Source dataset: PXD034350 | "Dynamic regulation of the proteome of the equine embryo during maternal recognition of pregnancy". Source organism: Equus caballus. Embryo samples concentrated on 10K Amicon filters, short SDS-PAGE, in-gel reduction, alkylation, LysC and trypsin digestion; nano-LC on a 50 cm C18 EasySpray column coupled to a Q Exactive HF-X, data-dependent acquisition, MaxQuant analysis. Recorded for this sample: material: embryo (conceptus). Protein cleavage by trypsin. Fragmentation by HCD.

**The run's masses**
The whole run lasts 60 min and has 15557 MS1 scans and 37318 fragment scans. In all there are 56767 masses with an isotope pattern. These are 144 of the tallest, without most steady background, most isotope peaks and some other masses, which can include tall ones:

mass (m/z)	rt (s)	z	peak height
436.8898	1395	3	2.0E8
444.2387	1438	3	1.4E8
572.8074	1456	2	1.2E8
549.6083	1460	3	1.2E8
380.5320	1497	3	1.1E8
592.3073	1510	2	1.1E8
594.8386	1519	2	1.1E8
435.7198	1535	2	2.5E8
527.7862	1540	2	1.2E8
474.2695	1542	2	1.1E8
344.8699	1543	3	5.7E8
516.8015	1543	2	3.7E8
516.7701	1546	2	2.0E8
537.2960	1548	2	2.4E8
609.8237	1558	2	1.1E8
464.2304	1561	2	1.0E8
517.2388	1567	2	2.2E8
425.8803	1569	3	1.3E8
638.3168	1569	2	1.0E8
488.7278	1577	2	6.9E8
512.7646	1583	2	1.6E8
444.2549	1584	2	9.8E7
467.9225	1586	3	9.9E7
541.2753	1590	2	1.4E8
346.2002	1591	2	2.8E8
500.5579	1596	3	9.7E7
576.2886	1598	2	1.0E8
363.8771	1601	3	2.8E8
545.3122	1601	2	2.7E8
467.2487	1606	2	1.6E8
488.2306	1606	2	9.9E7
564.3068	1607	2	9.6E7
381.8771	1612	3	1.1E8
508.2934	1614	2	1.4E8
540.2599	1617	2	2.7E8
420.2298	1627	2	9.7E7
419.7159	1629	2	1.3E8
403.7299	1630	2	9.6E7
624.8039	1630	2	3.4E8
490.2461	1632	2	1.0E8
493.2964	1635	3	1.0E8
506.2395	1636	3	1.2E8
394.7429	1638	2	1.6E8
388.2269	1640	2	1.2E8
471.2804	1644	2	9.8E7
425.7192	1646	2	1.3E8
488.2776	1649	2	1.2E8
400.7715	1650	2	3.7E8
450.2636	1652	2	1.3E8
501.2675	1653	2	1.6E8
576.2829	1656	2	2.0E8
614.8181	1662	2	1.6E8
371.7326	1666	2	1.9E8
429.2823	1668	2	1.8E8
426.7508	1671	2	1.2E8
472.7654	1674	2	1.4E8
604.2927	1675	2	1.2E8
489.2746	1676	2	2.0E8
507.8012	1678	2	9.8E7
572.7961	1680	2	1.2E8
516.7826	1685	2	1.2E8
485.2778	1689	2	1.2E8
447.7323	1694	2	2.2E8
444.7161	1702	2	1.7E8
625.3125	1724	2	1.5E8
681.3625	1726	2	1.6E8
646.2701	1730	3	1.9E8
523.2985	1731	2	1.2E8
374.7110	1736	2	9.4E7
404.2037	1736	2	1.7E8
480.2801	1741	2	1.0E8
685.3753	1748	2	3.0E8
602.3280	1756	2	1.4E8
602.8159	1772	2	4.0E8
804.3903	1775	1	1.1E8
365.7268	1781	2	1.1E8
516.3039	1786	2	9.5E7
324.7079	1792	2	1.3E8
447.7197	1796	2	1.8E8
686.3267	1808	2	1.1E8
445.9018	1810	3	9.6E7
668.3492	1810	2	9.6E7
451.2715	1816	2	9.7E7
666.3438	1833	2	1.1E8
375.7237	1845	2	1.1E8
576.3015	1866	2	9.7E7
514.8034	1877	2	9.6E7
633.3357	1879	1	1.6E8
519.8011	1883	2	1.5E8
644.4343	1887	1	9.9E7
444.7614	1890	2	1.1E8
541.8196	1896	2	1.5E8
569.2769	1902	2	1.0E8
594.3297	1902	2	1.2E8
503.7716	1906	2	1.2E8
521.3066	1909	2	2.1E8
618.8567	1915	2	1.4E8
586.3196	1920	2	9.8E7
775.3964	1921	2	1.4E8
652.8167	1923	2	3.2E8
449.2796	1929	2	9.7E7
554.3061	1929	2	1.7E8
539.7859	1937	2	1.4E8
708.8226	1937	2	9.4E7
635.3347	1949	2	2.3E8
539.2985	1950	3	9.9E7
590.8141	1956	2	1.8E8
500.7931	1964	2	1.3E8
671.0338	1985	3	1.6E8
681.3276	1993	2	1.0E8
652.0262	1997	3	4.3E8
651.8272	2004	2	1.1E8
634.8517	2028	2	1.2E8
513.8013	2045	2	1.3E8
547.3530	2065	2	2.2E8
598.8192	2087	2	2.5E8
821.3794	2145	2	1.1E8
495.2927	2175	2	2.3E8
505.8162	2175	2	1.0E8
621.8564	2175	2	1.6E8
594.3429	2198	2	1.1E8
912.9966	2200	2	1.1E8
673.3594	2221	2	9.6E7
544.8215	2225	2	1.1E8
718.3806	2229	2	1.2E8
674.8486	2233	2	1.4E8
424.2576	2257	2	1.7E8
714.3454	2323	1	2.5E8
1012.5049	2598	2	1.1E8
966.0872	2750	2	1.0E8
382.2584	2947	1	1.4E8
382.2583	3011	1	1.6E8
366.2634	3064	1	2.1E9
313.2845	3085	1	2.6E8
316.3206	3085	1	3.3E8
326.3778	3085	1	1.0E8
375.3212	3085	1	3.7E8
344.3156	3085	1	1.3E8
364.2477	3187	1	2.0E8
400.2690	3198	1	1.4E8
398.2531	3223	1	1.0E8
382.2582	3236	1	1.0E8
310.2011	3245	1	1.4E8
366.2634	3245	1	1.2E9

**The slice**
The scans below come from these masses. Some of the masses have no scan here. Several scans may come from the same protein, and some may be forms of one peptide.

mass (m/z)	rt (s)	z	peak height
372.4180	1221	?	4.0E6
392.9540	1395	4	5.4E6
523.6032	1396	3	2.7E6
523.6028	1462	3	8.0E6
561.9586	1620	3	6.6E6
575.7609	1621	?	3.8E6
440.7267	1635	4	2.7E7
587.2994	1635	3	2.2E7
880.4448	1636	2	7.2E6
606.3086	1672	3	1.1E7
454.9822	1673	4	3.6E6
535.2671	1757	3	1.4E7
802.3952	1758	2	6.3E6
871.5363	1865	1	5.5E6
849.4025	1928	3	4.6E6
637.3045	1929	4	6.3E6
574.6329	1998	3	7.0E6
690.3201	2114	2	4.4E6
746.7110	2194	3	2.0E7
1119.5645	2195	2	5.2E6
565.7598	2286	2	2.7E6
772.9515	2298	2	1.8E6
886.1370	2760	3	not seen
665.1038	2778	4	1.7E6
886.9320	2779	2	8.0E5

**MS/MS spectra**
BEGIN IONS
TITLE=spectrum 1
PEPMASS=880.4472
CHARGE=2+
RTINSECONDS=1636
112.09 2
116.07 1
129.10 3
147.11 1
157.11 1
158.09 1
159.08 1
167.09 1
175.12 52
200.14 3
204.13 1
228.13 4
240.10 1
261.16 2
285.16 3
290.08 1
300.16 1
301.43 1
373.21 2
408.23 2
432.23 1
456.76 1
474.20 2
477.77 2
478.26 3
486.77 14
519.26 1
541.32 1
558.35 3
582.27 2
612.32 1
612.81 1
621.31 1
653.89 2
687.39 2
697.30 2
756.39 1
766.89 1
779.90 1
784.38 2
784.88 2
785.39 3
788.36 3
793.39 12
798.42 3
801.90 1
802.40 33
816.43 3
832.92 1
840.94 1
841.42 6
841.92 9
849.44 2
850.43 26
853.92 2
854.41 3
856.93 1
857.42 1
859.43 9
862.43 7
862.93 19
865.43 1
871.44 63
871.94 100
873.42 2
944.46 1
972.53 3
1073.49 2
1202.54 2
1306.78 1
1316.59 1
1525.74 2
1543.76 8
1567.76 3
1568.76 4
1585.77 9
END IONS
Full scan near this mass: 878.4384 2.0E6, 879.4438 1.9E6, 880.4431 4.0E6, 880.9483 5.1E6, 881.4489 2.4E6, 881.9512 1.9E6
Identified fragments: y1 +R = 175.12, y4 +NIR = 558.35, y5 +E = 687.39, y6 +E = 816.43, y7 +R = 972.53, y7++ = 486.77, y13++ = 766.89, b2 +NL = 228.13, b3 +G = 285.16, b4 +F = 432.23, b5 +S = 519.26, b8 +PGD = 788.36, b9 +R = 944.46, b10 +E = 1073.49, b11 +E = 1202.54, b12 +N = 1316.59, b14 +IR = 1585.77, b14++ = 793.39, y1-H2O = 157.11, y1-NH3 = 158.09, y4-NH3 = 541.32, y6-H2O = 798.42, y7-H2O++ = 477.77, y7-NH3++ = 478.26, y10-H2O++ = 612.32, y10-NH3++ = 612.81, b14-H2O = 1567.76, b14-NH3 = 1568.76, b14-H2O++ = 784.38, b14-NH3++ = 784.88, a2 = 200.14, precursor-H2O++ = 871.44, precursor-NH3++ = 871.94, imm R-NH3 = 112.09, b14-NH3++ isotope = 785.39
Call: NLGFSPGDREENIRR - near certain

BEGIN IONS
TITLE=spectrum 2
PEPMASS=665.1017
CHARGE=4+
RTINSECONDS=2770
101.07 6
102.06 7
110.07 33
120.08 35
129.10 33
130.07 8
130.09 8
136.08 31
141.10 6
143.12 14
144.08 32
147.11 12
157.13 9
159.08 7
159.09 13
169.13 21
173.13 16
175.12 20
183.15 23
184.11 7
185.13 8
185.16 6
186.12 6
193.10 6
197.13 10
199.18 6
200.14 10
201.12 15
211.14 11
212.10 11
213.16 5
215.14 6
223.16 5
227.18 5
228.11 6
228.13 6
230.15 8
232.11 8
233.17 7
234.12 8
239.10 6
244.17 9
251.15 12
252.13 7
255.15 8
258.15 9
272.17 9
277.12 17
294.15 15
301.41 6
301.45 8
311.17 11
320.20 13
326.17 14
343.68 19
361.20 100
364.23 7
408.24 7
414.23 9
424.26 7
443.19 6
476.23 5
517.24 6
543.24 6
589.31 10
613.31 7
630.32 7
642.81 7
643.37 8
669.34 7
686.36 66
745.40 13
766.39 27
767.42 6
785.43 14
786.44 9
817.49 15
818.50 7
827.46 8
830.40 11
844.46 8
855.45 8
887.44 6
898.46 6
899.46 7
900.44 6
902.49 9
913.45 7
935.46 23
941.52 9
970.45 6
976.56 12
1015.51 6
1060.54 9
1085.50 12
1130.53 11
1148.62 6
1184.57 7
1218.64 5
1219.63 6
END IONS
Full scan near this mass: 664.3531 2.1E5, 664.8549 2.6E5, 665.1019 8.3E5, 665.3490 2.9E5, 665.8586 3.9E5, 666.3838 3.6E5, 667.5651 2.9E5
Identified fragments: y1 +R = 175.12, y2 +W = 361.20, y3 +D = 476.23, y4 +L = 589.31, y5 +P = 686.36, y5++ = 343.68, y6 +V = 785.43, y7 +D = 900.44, y9 +DD = 1130.53, y14++ = 830.40, y16++ +PL = 935.46, y18++ +LH = 1060.54, b2 +NP = 212.10, b3 +V = 311.17, b4 +L = 424.26, b21++ = 1148.62, y5-NH3 = 669.34, y6-H2O = 767.42, b3-NH3 = 294.15, a2 = 184.11, internal LGG = 228.13, internal PLD = 326.17, internal LLH = 364.23, imm H = 110.07, imm W = 159.09
Call: NPVLLLHPLGGWTKDDDVPLDWR selected as M+1 - near certain

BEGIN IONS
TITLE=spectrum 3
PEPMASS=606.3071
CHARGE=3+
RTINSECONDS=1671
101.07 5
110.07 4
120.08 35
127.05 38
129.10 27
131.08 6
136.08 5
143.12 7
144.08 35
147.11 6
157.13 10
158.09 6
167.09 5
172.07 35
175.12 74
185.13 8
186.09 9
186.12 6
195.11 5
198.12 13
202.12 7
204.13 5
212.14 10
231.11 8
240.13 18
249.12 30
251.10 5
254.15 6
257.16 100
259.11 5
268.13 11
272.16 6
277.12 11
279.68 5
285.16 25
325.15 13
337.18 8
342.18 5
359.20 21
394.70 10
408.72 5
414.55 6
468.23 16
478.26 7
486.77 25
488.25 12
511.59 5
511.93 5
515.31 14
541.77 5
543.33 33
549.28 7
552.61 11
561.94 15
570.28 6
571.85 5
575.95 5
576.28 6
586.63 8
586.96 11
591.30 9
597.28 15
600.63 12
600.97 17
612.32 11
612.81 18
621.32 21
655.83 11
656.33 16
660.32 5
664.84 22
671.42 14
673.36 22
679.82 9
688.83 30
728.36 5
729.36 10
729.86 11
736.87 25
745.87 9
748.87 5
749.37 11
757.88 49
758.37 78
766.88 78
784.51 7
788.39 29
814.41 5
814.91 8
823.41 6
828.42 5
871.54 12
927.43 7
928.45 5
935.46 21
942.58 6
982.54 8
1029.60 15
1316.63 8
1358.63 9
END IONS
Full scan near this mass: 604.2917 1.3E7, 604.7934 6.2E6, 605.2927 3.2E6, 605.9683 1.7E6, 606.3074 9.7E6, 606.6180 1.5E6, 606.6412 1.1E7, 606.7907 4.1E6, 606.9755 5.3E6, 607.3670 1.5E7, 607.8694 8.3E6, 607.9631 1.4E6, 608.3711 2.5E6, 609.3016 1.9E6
Compared with scan 1, this peptide measures about 57.02 Da heavier. The peaks in common include that scan's y1, y7++ and y13++. Moved by the same mass: scan 1's b2 to 285.16, b3 to 342.18, b5 to 576.28.
Identified fragments: y1 +R = 175.12, y4++ +NIR = 279.68, y6++ +EE = 408.72, y7++ +R = 486.77, y10++ +PGD = 621.32, y11++ +S = 664.84, y13++ +GF = 766.88, y13+++ = 511.59, y14+++ +L = 549.28, b1 +[Carbamidomethyl]-N = 172.07, b2 +L = 285.16, b3 +G = 342.18, b5 +FS = 576.28, y1-NH3 = 158.09, y7-NH3++ = 478.26, y10-H2O++ = 612.32, y10-NH3++ = 612.81, y11-H2O++ = 655.83, y11-NH3++ = 656.33, y12-H2O++ = 729.36, y12-NH3++ = 729.86, y13-H2O++ = 757.88, y13-NH3++ = 758.37, y14-NH3++ = 814.91, b2-NH3 = 268.13, b3-NH3 = 325.15, a1 = 144.08, a2 = 257.16, precursor-NH3+++ = 600.63, imm F = 120.08, y13+++ isotope = 511.93, precursor-NH3+++ isotope = 600.97
Call: [Carbamidomethyl]-NLGFSPGDREENIRR - very likely

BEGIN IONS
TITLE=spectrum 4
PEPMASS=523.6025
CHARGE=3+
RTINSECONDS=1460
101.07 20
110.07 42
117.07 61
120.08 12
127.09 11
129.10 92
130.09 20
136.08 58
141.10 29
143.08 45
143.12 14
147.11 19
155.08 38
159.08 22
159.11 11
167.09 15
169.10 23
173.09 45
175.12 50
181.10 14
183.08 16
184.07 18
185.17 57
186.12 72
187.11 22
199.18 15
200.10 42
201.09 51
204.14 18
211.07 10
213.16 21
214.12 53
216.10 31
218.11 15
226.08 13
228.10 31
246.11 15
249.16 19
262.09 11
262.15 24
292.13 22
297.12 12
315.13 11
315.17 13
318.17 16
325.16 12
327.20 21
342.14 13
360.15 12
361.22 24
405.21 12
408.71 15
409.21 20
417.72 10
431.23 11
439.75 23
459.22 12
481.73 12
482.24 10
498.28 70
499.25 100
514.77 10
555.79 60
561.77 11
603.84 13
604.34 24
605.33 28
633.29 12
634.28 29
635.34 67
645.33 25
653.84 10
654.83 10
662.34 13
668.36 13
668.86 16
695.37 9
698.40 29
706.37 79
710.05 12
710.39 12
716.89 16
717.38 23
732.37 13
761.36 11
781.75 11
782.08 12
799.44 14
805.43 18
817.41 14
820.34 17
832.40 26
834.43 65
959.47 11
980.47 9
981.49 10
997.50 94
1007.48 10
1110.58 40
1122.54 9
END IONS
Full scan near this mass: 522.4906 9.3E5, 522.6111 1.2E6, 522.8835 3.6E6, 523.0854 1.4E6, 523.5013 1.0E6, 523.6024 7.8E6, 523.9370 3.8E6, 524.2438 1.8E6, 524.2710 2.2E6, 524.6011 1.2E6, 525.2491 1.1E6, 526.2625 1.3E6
Identified fragments: y1 +R = 175.12, y2 +S = 262.15, y3 +V = 361.22, y4 +H = 498.28, y5 +H = 635.34, y5++ = 318.17, y6 +A = 706.37, y7 +Q = 834.43, y7++ = 417.72, y8 +Y = 997.50, y8++ = 499.25, y9 +I = 1110.58, y9++ = 555.79, y10++ +V = 605.33, y11++ +N = 662.34, b2 +[Carbamidomethyl]-ST = 246.11, b3 +N = 360.15, b4 +V = 459.22, y7-NH3 = 817.41, y7-H2O++ = 408.71, y7-NH3++ = 409.21, y8-NH3 = 980.47, y11-NH3++ = 653.84, b2-H2O = 228.10, b3-H2O = 342.14, b11-H2O++ = 645.33, a1 = 117.07, a2 = 218.11, internal VS-CO = 159.11, internal VS-H2O = 169.10, internal VI-CO = 185.17, internal NV-CO = 186.12, internal VS = 187.11, internal QA = 200.10, internal VI = 213.16, internal NV = 214.12, internal TN = 216.10, internal YQ = 292.13, internal TNV = 315.17, internal NVI = 327.20, internal IYQ = 405.21, imm Q = 101.07, imm H = 110.07, imm Y = 136.08
Call: [Carbamidomethyl]-STNVIYQAHHVSR - likely

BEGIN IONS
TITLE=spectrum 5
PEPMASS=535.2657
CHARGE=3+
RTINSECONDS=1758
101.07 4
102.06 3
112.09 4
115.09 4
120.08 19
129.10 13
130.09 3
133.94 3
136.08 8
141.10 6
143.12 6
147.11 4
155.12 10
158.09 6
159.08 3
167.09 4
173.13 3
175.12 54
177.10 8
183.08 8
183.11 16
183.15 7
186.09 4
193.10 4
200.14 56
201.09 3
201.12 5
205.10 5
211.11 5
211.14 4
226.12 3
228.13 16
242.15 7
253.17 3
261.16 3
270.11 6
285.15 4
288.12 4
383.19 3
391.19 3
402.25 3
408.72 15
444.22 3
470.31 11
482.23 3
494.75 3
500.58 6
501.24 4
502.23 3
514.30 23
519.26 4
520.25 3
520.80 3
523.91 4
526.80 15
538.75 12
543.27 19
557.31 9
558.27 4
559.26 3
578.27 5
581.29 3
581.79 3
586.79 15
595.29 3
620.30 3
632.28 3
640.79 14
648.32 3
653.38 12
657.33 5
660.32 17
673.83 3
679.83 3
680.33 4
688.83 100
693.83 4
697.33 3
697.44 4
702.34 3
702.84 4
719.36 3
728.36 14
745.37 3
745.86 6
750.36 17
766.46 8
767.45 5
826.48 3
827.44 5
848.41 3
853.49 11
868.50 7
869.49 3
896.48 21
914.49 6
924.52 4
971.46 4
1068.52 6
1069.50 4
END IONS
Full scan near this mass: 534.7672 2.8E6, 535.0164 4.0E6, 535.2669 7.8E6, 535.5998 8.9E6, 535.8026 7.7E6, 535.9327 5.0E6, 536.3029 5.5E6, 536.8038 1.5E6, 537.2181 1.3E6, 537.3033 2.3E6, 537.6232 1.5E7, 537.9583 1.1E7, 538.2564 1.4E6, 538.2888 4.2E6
Compared with scan 1, the neutral mass is about 156.10 Da lighter. The peaks in common include that scan's b2, b3, b5 and y1. Shifted by that mass, divided by the ion's charge: scan 1's y4 to 402.25 (y3 here), y7++ to 408.72 (y6++ here), y13++ to 688.83 (y12++ here).
Identified fragments: y1 +R = 175.12, y3 +NI = 402.25, y6++ +REE = 408.72, y8++ +GD = 494.75, y9++ +P = 543.27, y10++ +S = 586.79, y12++ +GF = 688.83, y13++ +L = 745.37, b2 +NL = 228.13, b3 +G = 285.15, b5 +FS = 519.26, y1-NH3 = 158.09, y8-NH3 = 971.46, y9-NH3 = 1068.52, y10-NH3++ = 578.27, y12-H2O++ = 679.83, b2-NH3 = 211.11, b5-H2O = 501.24, b5-NH3 = 502.23, a2 = 200.14, internal GF-CO = 177.10, internal GF = 205.10, internal PGD = 270.11, imm E = 102.06, imm R-NH3 = 112.09, imm F = 120.08, y12-H2O++ isotope = 680.33
Call: NLGFSPGDREENIR - near certain

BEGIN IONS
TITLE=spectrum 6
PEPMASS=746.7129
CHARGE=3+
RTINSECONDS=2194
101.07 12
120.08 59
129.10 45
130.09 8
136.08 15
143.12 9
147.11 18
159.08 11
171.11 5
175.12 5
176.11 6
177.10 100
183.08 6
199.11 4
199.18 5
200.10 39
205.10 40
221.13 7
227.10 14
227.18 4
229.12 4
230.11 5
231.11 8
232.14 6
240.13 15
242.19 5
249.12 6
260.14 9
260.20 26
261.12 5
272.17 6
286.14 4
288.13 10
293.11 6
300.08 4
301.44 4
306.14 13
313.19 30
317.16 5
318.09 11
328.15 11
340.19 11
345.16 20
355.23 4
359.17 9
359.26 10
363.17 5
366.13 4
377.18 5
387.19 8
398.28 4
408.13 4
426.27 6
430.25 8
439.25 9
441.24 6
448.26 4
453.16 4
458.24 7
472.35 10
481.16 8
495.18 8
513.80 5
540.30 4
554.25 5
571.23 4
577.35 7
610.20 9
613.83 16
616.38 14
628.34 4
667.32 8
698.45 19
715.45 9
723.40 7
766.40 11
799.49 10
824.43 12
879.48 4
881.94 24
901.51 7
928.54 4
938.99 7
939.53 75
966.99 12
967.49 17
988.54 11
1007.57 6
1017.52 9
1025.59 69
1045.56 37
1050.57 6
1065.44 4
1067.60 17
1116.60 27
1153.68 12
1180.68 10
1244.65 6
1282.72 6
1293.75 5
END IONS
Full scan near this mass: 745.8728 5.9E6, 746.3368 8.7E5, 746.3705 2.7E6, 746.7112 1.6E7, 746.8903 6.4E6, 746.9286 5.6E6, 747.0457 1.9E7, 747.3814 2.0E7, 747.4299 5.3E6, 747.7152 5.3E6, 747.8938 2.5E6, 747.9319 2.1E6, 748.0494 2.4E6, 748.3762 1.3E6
Identified fragments: y1 +K = 147.11, y2 +L = 260.20, y3 +V = 359.26, y4 +L = 472.35, y6 +PE = 698.45, y7 +T = 799.49, y8 +E = 928.54, y9 +P = 1025.59, y10 +K = 1153.68, y10++ = 577.35, y11 +E = 1282.72, y12++ +Y = 723.40, y14++ +SD = 824.43, y15++ +D = 881.94, y17++ +GI = 966.99, y18++ +T = 1017.52, b2 +GF = 205.10, b3 +T = 306.14, b4 +G = 363.17, y1-H2O = 129.10, y1-NH3 = 130.09, y2-H2O = 242.19, y9-H2O = 1007.57, b3-H2O = 288.13, b4-H2O = 345.16, b5-H2O = 458.24, a2 = 177.10, internal GI-CO = 143.12, internal TG = 159.08, internal GI = 171.11, internal TP = 199.11, internal FT-CO = 221.13, internal PE = 227.10, internal ID = 229.12, internal FT-H2O = 231.11, internal FT = 249.12, internal GID = 286.14, internal YE = 293.11, internal DSD-H2O = 300.08, internal DSD = 318.09, internal PET = 328.15, internal PEL = 340.19, internal SDY = 366.13, internal TGID = 387.19, internal PELV = 439.25, internal DSDY = 481.16, internal PETPE = 554.25, imm F = 120.08, imm Y = 136.08, y17++ isotope = 967.49
Call: GFTGIDSDYEKPETPELVLK - near certain

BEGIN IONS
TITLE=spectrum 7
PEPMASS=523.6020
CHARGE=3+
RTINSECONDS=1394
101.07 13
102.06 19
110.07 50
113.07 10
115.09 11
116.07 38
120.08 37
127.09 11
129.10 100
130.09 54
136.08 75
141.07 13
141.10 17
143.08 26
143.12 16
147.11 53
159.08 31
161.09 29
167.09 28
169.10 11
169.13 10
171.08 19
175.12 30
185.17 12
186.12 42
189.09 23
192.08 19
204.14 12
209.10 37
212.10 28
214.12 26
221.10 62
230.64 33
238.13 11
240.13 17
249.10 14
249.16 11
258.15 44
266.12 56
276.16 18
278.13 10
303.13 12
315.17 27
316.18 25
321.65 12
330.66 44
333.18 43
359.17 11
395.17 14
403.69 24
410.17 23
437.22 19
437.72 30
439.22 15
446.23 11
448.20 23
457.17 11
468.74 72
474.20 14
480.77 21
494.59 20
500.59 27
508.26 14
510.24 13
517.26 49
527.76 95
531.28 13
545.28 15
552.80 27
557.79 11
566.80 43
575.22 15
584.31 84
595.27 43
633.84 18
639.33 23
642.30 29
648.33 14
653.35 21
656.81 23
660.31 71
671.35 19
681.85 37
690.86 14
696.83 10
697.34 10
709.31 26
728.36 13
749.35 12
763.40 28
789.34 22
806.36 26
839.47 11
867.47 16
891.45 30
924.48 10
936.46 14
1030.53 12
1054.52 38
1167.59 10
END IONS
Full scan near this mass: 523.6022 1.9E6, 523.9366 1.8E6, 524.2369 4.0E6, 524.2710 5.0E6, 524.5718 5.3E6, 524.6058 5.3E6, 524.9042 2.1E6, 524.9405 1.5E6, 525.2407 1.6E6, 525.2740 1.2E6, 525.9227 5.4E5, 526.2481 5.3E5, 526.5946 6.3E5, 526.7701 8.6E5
Identified fragments: y1 +R = 175.12, y6 = 763.40, y7 +Q = 891.45, y7++ = 446.23, y8 +Y = 1054.52, y8++ = 527.76, y9 +I = 1167.59, y9++ = 584.31, y10++ +V = 633.84, y11++ +N = 690.86, y12+++ +T = 494.59, b2 +ST = 189.09, b3 +N = 303.13, y7-H2O++ = 437.22, y7-NH3++ = 437.72, y11-H2O++ = 681.85, b2-H2O = 171.08, a2 = 161.09, internal TNV = 315.17, imm Q = 101.07, imm H = 110.07, imm Y = 136.08
Call: STNVIYQAH[Carbamidomethyl]HVSR - long shot; alternatively STNVIYQAHH[Carbamidomethyl]VSR - long shot
Localization is not certain.

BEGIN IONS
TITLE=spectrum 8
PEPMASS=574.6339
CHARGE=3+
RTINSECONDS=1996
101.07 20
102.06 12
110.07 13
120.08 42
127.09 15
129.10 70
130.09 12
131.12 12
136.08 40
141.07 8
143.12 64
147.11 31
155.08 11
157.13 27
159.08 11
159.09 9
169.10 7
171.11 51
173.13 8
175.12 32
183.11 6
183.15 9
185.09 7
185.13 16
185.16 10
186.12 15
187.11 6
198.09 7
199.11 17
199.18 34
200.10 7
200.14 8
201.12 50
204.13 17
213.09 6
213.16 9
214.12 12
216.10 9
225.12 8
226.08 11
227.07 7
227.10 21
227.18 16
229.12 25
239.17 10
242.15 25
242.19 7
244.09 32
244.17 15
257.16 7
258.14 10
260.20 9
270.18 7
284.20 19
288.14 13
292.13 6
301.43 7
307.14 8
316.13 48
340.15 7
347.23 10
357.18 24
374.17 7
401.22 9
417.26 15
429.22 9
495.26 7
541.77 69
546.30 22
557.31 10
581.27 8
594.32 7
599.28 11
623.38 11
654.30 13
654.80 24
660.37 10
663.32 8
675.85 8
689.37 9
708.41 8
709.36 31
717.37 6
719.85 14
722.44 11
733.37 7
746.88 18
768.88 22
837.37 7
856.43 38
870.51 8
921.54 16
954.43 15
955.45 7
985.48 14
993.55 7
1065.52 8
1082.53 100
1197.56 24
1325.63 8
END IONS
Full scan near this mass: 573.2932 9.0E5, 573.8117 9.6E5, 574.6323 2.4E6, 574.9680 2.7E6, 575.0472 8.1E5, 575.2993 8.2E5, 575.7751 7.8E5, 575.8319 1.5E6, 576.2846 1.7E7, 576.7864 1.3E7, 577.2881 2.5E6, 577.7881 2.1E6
Identified fragments: y1 +K = 147.11, y3 +NR = 417.26, y4 +E = 546.30, y5 +Y = 709.36, y6 +F = 856.43, y7 +E = 985.48, y8 +P = 1082.53, y8++ = 541.77, y9 +D = 1197.56, y9++ = 599.28, y10 +Q = 1325.63, y11++ +L = 719.85, b2 +VA = 171.11, b3 +I = 284.20, y1-H2O = 129.10, y1-NH3 = 130.09, y10-H2O++ = 654.30, y10-NH3++ = 654.80, a2 = 143.12, internal LQD = 357.18, internal PEF = 374.17, imm Q = 101.07, imm E = 102.06, imm F = 120.08, imm Y = 136.08
Call: VAILQDPEFYENRK - near certain

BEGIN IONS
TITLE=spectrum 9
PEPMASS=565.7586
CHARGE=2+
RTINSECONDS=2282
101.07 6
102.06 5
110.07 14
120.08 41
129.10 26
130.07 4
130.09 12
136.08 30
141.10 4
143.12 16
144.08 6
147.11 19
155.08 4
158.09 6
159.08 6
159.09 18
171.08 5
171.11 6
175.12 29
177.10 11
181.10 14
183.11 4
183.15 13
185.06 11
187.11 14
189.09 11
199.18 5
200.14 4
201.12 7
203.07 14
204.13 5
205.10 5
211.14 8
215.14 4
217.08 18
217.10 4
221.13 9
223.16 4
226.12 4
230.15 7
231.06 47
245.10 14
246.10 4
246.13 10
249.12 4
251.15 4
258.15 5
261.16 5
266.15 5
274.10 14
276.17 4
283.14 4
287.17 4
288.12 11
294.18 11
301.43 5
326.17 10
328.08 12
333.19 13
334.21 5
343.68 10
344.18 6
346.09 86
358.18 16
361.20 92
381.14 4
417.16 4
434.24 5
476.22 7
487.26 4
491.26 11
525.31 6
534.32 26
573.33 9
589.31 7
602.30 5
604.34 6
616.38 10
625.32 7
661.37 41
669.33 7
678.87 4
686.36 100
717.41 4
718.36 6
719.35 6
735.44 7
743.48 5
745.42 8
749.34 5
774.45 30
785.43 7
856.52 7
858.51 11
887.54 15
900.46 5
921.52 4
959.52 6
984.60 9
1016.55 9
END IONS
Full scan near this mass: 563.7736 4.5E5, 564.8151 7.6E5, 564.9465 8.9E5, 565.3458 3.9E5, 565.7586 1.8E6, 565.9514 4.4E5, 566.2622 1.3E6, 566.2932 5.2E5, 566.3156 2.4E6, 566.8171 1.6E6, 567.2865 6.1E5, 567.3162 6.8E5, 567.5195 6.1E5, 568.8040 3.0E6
Identified fragments: y1 +R = 175.12, y2 +W = 361.20, y3 +D = 476.22, y4 +L = 589.31, y5 +P = 686.36, y5++ = 343.68, y6 +V = 785.43, y7 +D = 900.46, b2 +DD = 231.06, b3 +D = 346.09, y1-NH3 = 158.09, y5-NH3 = 669.33, b3-H2O = 328.08, a2 = 203.07, internal PLD = 326.17, imm W = 159.09
Call: DDDVPLDWR - near certain

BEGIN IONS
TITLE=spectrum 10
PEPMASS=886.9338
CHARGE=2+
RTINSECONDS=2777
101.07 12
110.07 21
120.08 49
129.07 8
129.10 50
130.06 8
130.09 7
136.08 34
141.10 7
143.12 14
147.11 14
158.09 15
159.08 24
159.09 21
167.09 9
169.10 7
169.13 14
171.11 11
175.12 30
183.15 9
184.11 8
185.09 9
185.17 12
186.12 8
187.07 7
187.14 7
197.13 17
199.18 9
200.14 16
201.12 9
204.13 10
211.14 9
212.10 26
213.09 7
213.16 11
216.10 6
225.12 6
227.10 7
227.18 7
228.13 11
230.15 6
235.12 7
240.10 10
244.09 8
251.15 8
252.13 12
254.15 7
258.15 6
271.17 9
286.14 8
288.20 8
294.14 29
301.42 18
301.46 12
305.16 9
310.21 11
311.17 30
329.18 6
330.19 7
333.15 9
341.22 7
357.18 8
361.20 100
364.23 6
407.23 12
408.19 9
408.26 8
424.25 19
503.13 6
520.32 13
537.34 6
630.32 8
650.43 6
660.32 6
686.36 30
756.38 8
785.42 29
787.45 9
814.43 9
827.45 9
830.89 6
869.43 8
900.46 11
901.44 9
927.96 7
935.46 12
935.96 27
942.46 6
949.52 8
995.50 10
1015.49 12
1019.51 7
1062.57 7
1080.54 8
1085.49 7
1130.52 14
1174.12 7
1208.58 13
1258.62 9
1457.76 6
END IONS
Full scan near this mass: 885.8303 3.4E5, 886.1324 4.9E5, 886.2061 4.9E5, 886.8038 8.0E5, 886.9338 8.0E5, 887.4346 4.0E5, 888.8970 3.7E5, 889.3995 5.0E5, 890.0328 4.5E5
Against scan 9, this peptide measures about 642.35 Da heavier. Shared peaks include that scan's y1, y2, y5, y6 and y7.
Identified fragments: y1 +R = 175.12, y2 +W = 361.20, y5 +PLD = 686.36, y6 +V = 785.42, y7 +D = 900.46, y8 +D = 1015.49, y9 +D = 1130.52, y10 +K = 1258.62, b2 +LG = 171.11, b3 +G = 228.13, y1-NH3 = 158.09, a2 = 143.12, a3 = 200.14, internal VPL = 310.21, imm W = 159.09
Call: LGGWTKDDDVPLDWR - near certain

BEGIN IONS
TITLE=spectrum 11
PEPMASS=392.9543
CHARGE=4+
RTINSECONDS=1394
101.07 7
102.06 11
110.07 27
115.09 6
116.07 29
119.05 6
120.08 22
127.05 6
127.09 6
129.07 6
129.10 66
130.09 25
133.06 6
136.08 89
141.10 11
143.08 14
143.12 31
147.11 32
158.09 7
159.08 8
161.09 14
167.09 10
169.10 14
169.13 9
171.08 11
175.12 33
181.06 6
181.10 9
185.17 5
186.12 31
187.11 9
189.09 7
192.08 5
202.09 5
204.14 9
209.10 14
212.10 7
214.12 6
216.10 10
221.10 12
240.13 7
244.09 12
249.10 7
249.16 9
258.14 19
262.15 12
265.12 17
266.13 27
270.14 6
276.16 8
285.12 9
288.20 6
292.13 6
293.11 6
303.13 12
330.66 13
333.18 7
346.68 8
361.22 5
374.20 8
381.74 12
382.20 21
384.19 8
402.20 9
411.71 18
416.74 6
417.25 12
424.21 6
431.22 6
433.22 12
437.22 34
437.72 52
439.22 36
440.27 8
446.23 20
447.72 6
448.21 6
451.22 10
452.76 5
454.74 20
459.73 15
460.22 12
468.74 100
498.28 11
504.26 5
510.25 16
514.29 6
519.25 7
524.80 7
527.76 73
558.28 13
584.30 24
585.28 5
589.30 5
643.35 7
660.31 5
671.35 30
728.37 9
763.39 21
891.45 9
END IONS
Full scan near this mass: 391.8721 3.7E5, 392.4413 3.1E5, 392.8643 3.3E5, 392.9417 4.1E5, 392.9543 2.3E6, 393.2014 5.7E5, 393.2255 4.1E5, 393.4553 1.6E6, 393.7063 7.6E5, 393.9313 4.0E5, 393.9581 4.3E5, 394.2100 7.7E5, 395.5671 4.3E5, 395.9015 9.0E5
Identified fragments: y1 +R = 175.12, y2 +S = 262.15, y3 +V = 361.22, y4 +H = 498.28, y5++ +H[Carbamidomethyl] = 346.68, y6 +A = 763.39, y6++ = 382.20, y7 +Q = 891.45, y7++ = 446.23, y8++ +Y = 527.76, y9++ +I = 584.30, b2 +ST = 189.09, b3 +N = 303.13, b4 +V = 402.20, y1-NH3 = 158.09, y7-H2O++ = 437.22, y7-NH3++ = 437.72, y8-NH3++ = 519.25, b2-H2O = 171.08, b3-H2O = 285.12, b4-H2O = 384.19, a2 = 161.09, a4 = 374.20, imm Q = 101.07, imm H = 110.07, imm Y = 136.08
Call: STNVIYQAH[Carbamidomethyl]HVSR - likely; alternatively STNVIYQAHH[Carbamidomethyl]VSR - long shot
Localization is not certain.

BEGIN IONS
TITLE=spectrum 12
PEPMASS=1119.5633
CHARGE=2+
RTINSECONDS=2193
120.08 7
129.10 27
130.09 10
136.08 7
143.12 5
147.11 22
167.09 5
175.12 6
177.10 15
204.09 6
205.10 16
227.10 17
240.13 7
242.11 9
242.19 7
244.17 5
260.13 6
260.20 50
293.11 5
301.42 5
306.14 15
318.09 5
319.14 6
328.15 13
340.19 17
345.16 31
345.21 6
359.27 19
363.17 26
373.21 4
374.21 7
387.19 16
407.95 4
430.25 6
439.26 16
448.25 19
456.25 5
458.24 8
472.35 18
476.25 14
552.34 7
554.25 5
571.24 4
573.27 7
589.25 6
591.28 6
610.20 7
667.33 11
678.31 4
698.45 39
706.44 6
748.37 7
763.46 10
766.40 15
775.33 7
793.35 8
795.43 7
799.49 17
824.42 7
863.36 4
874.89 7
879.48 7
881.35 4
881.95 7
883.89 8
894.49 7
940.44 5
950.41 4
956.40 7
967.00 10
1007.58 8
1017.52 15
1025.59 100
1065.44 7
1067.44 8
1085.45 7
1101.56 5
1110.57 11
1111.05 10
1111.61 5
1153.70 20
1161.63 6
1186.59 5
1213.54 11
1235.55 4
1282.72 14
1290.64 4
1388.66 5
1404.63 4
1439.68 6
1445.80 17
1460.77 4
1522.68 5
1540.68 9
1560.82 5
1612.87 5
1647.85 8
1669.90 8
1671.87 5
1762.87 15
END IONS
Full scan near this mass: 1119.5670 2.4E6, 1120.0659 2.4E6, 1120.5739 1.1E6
Same neutral mass as scan 6, at another charge and at about the same time. Shared peaks include scan 6's y7, y9, y10, y11, y14++, y15++, y17++ and y18++.
Identified fragments: y1 +K = 147.11, y2 +L = 260.20, y3 +V = 359.27, y4 +L = 472.35, y6 +PE = 698.45, y7 +T = 799.49, y9 +PE = 1025.59, y10 +K = 1153.70, y11 +E = 1282.72, y12 +Y = 1445.80, y13 +D = 1560.82, y14 +S = 1647.85, y14++ = 824.42, y15 +D = 1762.87, y15++ = 881.95, y17++ +GI = 967.00, y18++ +T = 1017.52, b2 +GF = 205.10, b3 +T = 306.14, b4 +G = 363.17, b5 +I = 476.25, b6 +D = 591.28, b7 +S = 678.31, b8 +D = 793.35, b9 +Y = 956.40, b10 +E = 1085.45, b11 +K = 1213.54, b14 +PET = 1540.68, b16++ +PE = 883.89, b17++ +L = 940.44, y1-H2O = 129.10, y1-NH3 = 130.09, y2-H2O = 242.19, y9-H2O = 1007.58, b4-H2O = 345.16, b5-H2O = 458.24, b6-H2O = 573.27, b8-H2O = 775.33, b10-H2O = 1067.44, b14-H2O = 1522.68, b16-H2O++ = 874.89, a2 = 177.10, a5 = 448.25, precursor-H2O++ = 1110.57, precursor-NH3++ = 1111.05, internal PE = 227.10, internal YE = 293.11, internal DSD = 318.09, internal PET = 328.15, internal PEL = 340.19, internal TGID = 387.19, internal PELV = 439.26, internal KPET = 456.25, internal PELVL = 552.34, internal PETPE = 554.25, internal PETPEL = 667.33, imm F = 120.08, imm Y = 136.08
Call: GFTGIDSDYEKPETPELVLK - near certain

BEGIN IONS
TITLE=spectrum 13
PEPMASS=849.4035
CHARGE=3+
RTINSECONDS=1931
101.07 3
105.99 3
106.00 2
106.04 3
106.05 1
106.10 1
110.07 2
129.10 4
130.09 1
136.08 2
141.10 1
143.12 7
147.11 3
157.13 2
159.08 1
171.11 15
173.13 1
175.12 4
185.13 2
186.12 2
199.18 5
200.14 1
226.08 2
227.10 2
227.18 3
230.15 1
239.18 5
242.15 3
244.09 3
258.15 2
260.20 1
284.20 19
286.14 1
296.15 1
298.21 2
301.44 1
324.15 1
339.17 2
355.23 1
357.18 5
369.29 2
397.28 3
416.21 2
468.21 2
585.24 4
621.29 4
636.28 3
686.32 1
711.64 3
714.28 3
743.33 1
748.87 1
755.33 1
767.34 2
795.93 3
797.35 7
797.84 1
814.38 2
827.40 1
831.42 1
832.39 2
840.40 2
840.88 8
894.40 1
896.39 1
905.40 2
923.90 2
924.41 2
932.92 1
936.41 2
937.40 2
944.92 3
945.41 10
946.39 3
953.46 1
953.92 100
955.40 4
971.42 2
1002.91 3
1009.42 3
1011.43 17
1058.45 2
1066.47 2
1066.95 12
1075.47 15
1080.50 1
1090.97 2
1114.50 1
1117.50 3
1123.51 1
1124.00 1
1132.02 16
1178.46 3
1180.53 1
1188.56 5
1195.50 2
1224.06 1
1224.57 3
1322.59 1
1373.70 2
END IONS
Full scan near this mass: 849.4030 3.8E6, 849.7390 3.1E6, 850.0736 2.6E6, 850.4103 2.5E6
Relative to scan 8, this peptide measures about 824.31 Da heavier. Shared peaks include scan 8's b2 and b3. Shifted by that mass, divided by the ion's charge: scan 8's y1 to 971.42 (y7 here), y8++ to 953.92 (y14++ here), y9++ to 1011.43 (y15++ here), y11++ to 1132.02 (y17++ here).
Identified fragments: y1 +R = 175.12, y4 +YC[Carbamidomethyl]S = 585.24, y7 +KEE = 971.42, y9++ +NR = 621.29, y11++ +YE = 767.34, y12++ +F = 840.88, y13++ +E = 905.40, y14++ +P = 953.92, y15++ +D = 1011.43, y16++ +Q = 1075.47, y17++ +L = 1132.02, y18++ +I = 1188.56, y19++ +A = 1224.06, b2 +VA = 171.11, b3 +I = 284.20, b4 +L = 397.28, y13-H2O++ = 896.39, y14-H2O++ = 944.92, y14-NH3++ = 945.41, y15-NH3++ = 1002.91, y16-H2O++ = 1066.47, y16-NH3++ = 1066.95, a2 = 143.12, a4 = 369.29, internal AI-CO = 157.13, internal AI = 185.13, internal IL-CO = 199.18, internal PE = 227.10, internal IL = 227.18, internal KE-CO = 230.15, internal LQ = 242.15, internal QD = 244.09, internal KE = 258.15, internal AIL = 298.21, internal ILQ = 355.23, internal LQD = 357.18, imm Q = 101.07, imm Y = 136.08, y19++ isotope = 1224.57
Call: VAILQDPEFYENRKEEYC[Carbamidomethyl]SR - near certain

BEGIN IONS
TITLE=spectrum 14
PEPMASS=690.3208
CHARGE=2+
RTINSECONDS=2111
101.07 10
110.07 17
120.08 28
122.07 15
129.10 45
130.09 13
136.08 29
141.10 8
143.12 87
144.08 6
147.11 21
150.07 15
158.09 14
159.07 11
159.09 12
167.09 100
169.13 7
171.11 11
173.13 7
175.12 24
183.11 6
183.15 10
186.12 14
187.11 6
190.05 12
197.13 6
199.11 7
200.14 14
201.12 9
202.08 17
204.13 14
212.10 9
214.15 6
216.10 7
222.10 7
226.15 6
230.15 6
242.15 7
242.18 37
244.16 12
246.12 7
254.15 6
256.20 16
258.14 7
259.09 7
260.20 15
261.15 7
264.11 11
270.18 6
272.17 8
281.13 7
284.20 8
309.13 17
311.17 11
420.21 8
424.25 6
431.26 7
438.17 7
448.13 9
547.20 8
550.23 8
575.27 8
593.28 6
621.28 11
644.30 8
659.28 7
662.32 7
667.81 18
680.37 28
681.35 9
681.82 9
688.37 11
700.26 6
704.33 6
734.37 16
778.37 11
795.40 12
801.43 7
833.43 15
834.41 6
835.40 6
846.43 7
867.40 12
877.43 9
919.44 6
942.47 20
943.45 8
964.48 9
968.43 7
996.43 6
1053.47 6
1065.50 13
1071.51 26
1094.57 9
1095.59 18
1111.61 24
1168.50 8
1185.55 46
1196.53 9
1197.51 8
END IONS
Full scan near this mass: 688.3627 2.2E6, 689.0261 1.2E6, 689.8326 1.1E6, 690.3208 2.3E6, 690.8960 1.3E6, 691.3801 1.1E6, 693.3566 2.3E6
Identified fragments: y1 +R = 175.12, y6 = 680.37, y7 +D = 795.40, y8 +F = 942.47, y9 +E = 1071.51, y10 +N = 1185.55, y10++ = 593.28, b2 +[Carbamidomethyl]-HN = 309.13, b5 +EFD = 700.26, y1-NH3 = 158.09, y7-NH3 = 778.37, a1 = 167.09, a2 = 281.13, internal ISG = 258.14, imm H = 110.07, imm F = 120.08
Call: [Carbamidomethyl]-HNEFDFISGTR - toss-up; alternatively H[Carbamidomethyl]NEFDFISGTR - long shot
Localization is not certain.

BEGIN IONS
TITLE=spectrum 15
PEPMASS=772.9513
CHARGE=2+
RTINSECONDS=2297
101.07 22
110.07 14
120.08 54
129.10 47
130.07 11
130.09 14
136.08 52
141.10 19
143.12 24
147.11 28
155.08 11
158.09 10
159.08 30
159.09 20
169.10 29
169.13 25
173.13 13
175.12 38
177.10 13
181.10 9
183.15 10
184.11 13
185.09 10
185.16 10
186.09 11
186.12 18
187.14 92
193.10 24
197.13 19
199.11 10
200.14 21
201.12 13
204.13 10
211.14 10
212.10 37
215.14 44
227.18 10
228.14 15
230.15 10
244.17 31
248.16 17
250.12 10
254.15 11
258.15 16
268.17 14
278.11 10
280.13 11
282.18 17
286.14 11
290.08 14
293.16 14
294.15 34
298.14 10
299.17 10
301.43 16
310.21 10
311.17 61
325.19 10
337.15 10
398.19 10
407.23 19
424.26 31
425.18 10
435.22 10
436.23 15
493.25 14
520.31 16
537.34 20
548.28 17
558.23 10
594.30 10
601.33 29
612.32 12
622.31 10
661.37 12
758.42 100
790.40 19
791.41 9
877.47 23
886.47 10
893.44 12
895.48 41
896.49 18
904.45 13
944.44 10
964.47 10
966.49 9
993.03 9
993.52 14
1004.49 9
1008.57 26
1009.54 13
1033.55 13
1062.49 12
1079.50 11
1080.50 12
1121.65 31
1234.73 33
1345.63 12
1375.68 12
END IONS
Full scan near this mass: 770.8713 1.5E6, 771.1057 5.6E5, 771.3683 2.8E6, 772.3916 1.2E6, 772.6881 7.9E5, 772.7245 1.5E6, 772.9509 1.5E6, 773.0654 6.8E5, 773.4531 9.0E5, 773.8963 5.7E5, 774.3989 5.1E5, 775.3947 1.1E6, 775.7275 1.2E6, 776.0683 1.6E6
Identified fragments: y1 +K = 147.11, y2 +T = 248.16, y5 +GGW = 548.28, y6 +L = 661.37, y7 +P = 758.42, y8 +H = 895.48, y9 +L = 1008.57, y10 +L = 1121.65, y11 +L = 1234.73, b2 +NP = 212.10, b3 +V = 311.17, b4 +L = 424.26, b5 +L = 537.34, y1-H2O = 129.10, y1-NH3 = 130.09, y2-H2O = 230.15, y8-H2O = 877.47, b3-H2O = 293.16, b3-NH3 = 294.15, b4-NH3 = 407.23, b5-NH3 = 520.31, a2 = 184.11, internal LGG = 228.14, internal PLG = 268.17, internal PVL = 310.21, internal PLGG = 325.19, internal PLGGWT = 612.32, imm H = 110.07, imm W = 159.09
Call: NPVLLLHPLGGWTK - near certain

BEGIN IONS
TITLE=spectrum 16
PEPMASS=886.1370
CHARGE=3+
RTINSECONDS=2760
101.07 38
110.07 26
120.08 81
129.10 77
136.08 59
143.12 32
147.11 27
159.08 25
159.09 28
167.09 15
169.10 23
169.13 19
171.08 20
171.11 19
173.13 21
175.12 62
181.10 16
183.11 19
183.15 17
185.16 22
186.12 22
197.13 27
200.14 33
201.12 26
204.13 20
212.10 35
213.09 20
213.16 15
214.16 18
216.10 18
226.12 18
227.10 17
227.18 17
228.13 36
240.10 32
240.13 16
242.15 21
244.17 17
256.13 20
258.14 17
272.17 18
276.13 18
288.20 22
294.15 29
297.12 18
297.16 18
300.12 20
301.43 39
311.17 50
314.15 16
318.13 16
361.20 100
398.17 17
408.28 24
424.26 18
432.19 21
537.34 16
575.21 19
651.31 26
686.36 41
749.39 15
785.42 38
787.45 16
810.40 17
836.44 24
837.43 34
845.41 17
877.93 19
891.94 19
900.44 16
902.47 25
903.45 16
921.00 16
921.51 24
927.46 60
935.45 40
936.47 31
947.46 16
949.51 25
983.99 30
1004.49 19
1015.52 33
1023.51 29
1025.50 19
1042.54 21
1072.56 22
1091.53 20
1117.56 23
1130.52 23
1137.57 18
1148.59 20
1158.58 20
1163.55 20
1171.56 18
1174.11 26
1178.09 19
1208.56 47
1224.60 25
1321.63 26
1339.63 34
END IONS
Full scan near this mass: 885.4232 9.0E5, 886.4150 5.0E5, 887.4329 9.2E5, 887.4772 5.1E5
Against scan 10, the neutral mass is about 883.54 Da heavier. Shared peaks include that scan's y1, y2, y5, y6, y7 and y9.
Identified fragments: y1 +R = 175.12, y2 +W = 361.20, y5 +PLD = 686.36, y6 +V = 785.42, y7 +D = 900.44, y9 +DD = 1130.52, y16++ = 935.45, b2 +NP = 212.10, b3 +V = 311.17, b4 +L = 424.26, b5 +L = 537.34, b17++ = 936.47, b21++ = 1148.59, y15-H2O++ = 877.93, b3-NH3 = 294.15, internal LGG = 228.13, imm H = 110.07, imm W = 159.09
Call: NPVLLLHPLGGWTKDDDVPLDWR - near certain

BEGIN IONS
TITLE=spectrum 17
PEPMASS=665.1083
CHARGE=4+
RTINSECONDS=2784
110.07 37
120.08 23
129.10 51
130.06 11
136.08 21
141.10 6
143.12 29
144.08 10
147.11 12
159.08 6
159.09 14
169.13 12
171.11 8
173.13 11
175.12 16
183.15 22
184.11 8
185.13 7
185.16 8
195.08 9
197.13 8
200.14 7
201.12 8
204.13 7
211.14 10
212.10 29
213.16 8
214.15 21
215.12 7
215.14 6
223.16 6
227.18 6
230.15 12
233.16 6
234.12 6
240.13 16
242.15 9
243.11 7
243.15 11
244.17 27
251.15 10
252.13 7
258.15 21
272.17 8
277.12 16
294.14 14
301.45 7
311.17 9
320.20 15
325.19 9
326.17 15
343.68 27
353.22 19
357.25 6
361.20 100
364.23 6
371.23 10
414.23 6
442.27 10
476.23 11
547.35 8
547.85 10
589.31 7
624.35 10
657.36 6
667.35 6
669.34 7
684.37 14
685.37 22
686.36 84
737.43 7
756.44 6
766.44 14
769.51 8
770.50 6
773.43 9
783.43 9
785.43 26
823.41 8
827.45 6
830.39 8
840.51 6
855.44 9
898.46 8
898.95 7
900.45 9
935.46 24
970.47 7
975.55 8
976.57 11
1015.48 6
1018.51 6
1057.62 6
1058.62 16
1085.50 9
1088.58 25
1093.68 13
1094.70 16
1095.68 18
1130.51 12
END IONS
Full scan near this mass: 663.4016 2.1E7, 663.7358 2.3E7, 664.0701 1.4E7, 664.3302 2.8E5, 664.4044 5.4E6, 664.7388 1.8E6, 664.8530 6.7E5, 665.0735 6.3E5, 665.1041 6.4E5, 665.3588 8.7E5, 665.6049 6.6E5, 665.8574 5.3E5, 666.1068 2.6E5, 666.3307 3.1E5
Identified fragments: y1 +R = 175.12, y2 +W = 361.20, y3 +D = 476.23, y4 +L = 589.31, y5 +P = 686.36, y5++ = 343.68, y6 +V = 785.43, y7 +D = 900.45, y8 +D = 1015.48, y9 +D = 1130.51, y14++ = 830.39, y16++ +PL = 935.46, b2 +NP = 212.10, b3 +V = 311.17, y5-NH3 = 669.34, b2-NH3 = 195.08, b3-NH3 = 294.14, a2 = 184.11, internal PLGG = 325.19, internal PLD = 326.17, internal LLH = 364.23, imm H = 110.07, imm W = 159.09
Call: NPVLLLHPLGGWTKDDDVPLDWR selected as M+1 - very likely

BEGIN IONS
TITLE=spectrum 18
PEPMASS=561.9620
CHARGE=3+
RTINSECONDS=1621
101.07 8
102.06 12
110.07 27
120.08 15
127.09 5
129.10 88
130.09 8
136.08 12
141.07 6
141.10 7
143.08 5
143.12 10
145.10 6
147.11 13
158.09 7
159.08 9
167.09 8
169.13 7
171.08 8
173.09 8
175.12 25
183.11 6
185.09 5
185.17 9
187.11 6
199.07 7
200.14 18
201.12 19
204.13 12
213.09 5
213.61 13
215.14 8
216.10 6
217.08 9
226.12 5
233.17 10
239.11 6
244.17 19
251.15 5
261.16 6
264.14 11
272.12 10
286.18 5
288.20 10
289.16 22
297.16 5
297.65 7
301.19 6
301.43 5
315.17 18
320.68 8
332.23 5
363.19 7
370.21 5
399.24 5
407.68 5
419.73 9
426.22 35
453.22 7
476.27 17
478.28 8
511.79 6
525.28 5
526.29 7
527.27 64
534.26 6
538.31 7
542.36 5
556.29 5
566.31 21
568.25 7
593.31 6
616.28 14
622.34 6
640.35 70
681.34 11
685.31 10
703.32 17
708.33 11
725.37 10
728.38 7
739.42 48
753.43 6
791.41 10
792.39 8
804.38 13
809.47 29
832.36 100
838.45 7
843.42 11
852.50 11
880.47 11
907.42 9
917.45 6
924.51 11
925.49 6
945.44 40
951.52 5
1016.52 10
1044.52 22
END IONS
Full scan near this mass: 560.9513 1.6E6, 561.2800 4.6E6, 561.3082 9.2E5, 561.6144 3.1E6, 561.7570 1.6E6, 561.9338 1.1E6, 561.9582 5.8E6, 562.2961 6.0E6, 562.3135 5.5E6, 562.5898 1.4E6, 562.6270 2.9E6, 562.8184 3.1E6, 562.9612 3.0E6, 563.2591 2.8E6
Identified fragments: y1 +R = 175.12, y3 +GG = 289.16, y4 +H = 426.22, y4++ = 213.61, y5 +T = 527.27, y5++ = 264.14, y6 +L = 640.35, y6++ = 320.68, y7 +V = 739.42, y7++ = 370.21, y8 +I = 852.50, b3 +RLE = 399.24, b5 +GC[Carbamidomethyl] = 616.28, b6 +S = 703.32, b7 +E = 832.36, b8 +I = 945.44, b9 +V = 1044.52, y1-NH3 = 158.09, y6-H2O = 622.34, y10-NH3++ = 526.29, b2-NH3++ = 127.09, b6-H2O = 685.31, b7-H2O++ = 407.68, a8 = 917.45, a9 = 1016.52, precursor-NH3+++ = 556.29, internal SE-H2O = 199.07, internal LT = 215.14, internal SE = 217.08, internal TH = 239.11, imm E = 102.06, imm H = 110.07
Call: RLEGC[Carbamidomethyl]SEIVLTHGGR - very likely

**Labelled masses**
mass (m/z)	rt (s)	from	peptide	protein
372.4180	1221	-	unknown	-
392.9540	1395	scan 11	STNVIYQAH[Carbamidomethyl]HVSR (site uncertain)	PAPSS2
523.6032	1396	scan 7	STNVIYQAH[Carbamidomethyl]HVSR (only a guess)	PAPSS2, if the peptide is right
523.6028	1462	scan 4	[Carbamidomethyl]-STNVIYQAHHVSR (uncertain)	PAPSS2, if the peptide is right
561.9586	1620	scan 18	RLEGC[Carbamidomethyl]SEIVLTHGGR	PAPSS2
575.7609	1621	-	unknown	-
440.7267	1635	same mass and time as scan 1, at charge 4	NLGFSPGDREENIRR	PAPSS2
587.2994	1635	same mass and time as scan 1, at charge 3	NLGFSPGDREENIRR	PAPSS2
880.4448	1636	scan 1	NLGFSPGDREENIRR	PAPSS2
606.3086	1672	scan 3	[Carbamidomethyl]-NLGFSPGDREENIRR	PAPSS2
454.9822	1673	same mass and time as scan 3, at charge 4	[Carbamidomethyl]-NLGFSPGDREENIRR	PAPSS2
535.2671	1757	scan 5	NLGFSPGDREENIR	PAPSS2
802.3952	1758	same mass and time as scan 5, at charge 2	NLGFSPGDREENIR	PAPSS2
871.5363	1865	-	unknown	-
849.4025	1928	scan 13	VAILQDPEFYENRKEEYC[Carbamidomethyl]SR	PAPSS2
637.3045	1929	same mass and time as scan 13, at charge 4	VAILQDPEFYENRKEEYC[Carbamidomethyl]SR	PAPSS2
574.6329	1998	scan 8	VAILQDPEFYENRK	PAPSS2
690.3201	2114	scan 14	[Carbamidomethyl]-HNEFDFISGTR (site uncertain)	PAPSS2
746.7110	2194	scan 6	GFTGIDSDYEKPETPELVLK	PAPSS2
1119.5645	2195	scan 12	GFTGIDSDYEKPETPELVLK	PAPSS2
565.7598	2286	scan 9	DDDVPLDWR	PAPSS2
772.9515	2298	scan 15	NPVLLLHPLGGWTK	PAPSS2
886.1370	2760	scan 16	NPVLLLHPLGGWTKDDDVPLDWR	PAPSS2
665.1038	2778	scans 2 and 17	NPVLLLHPLGGWTKDDDVPLDWR selected as M+1	PAPSS2
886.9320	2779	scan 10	LGGWTKDDDVPLDWR	PAPSS2

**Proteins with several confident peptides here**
- Scans 1, 2, 3, 5, 6, 8, 9, 10, 11, 12, 13, 14, 15, 16, 17 and 18: 12 peptides of 3'-phosphoadenosine 5'-phosphosulfate synthase 2 (PAPSS2, A0A3Q2HJZ9). These scans cover residues 15-27, 88-102, 174-193, 314-328, 330-349, 441-463 and 575-585 of its 620 residues. Scans 4 and 7 may belong here too.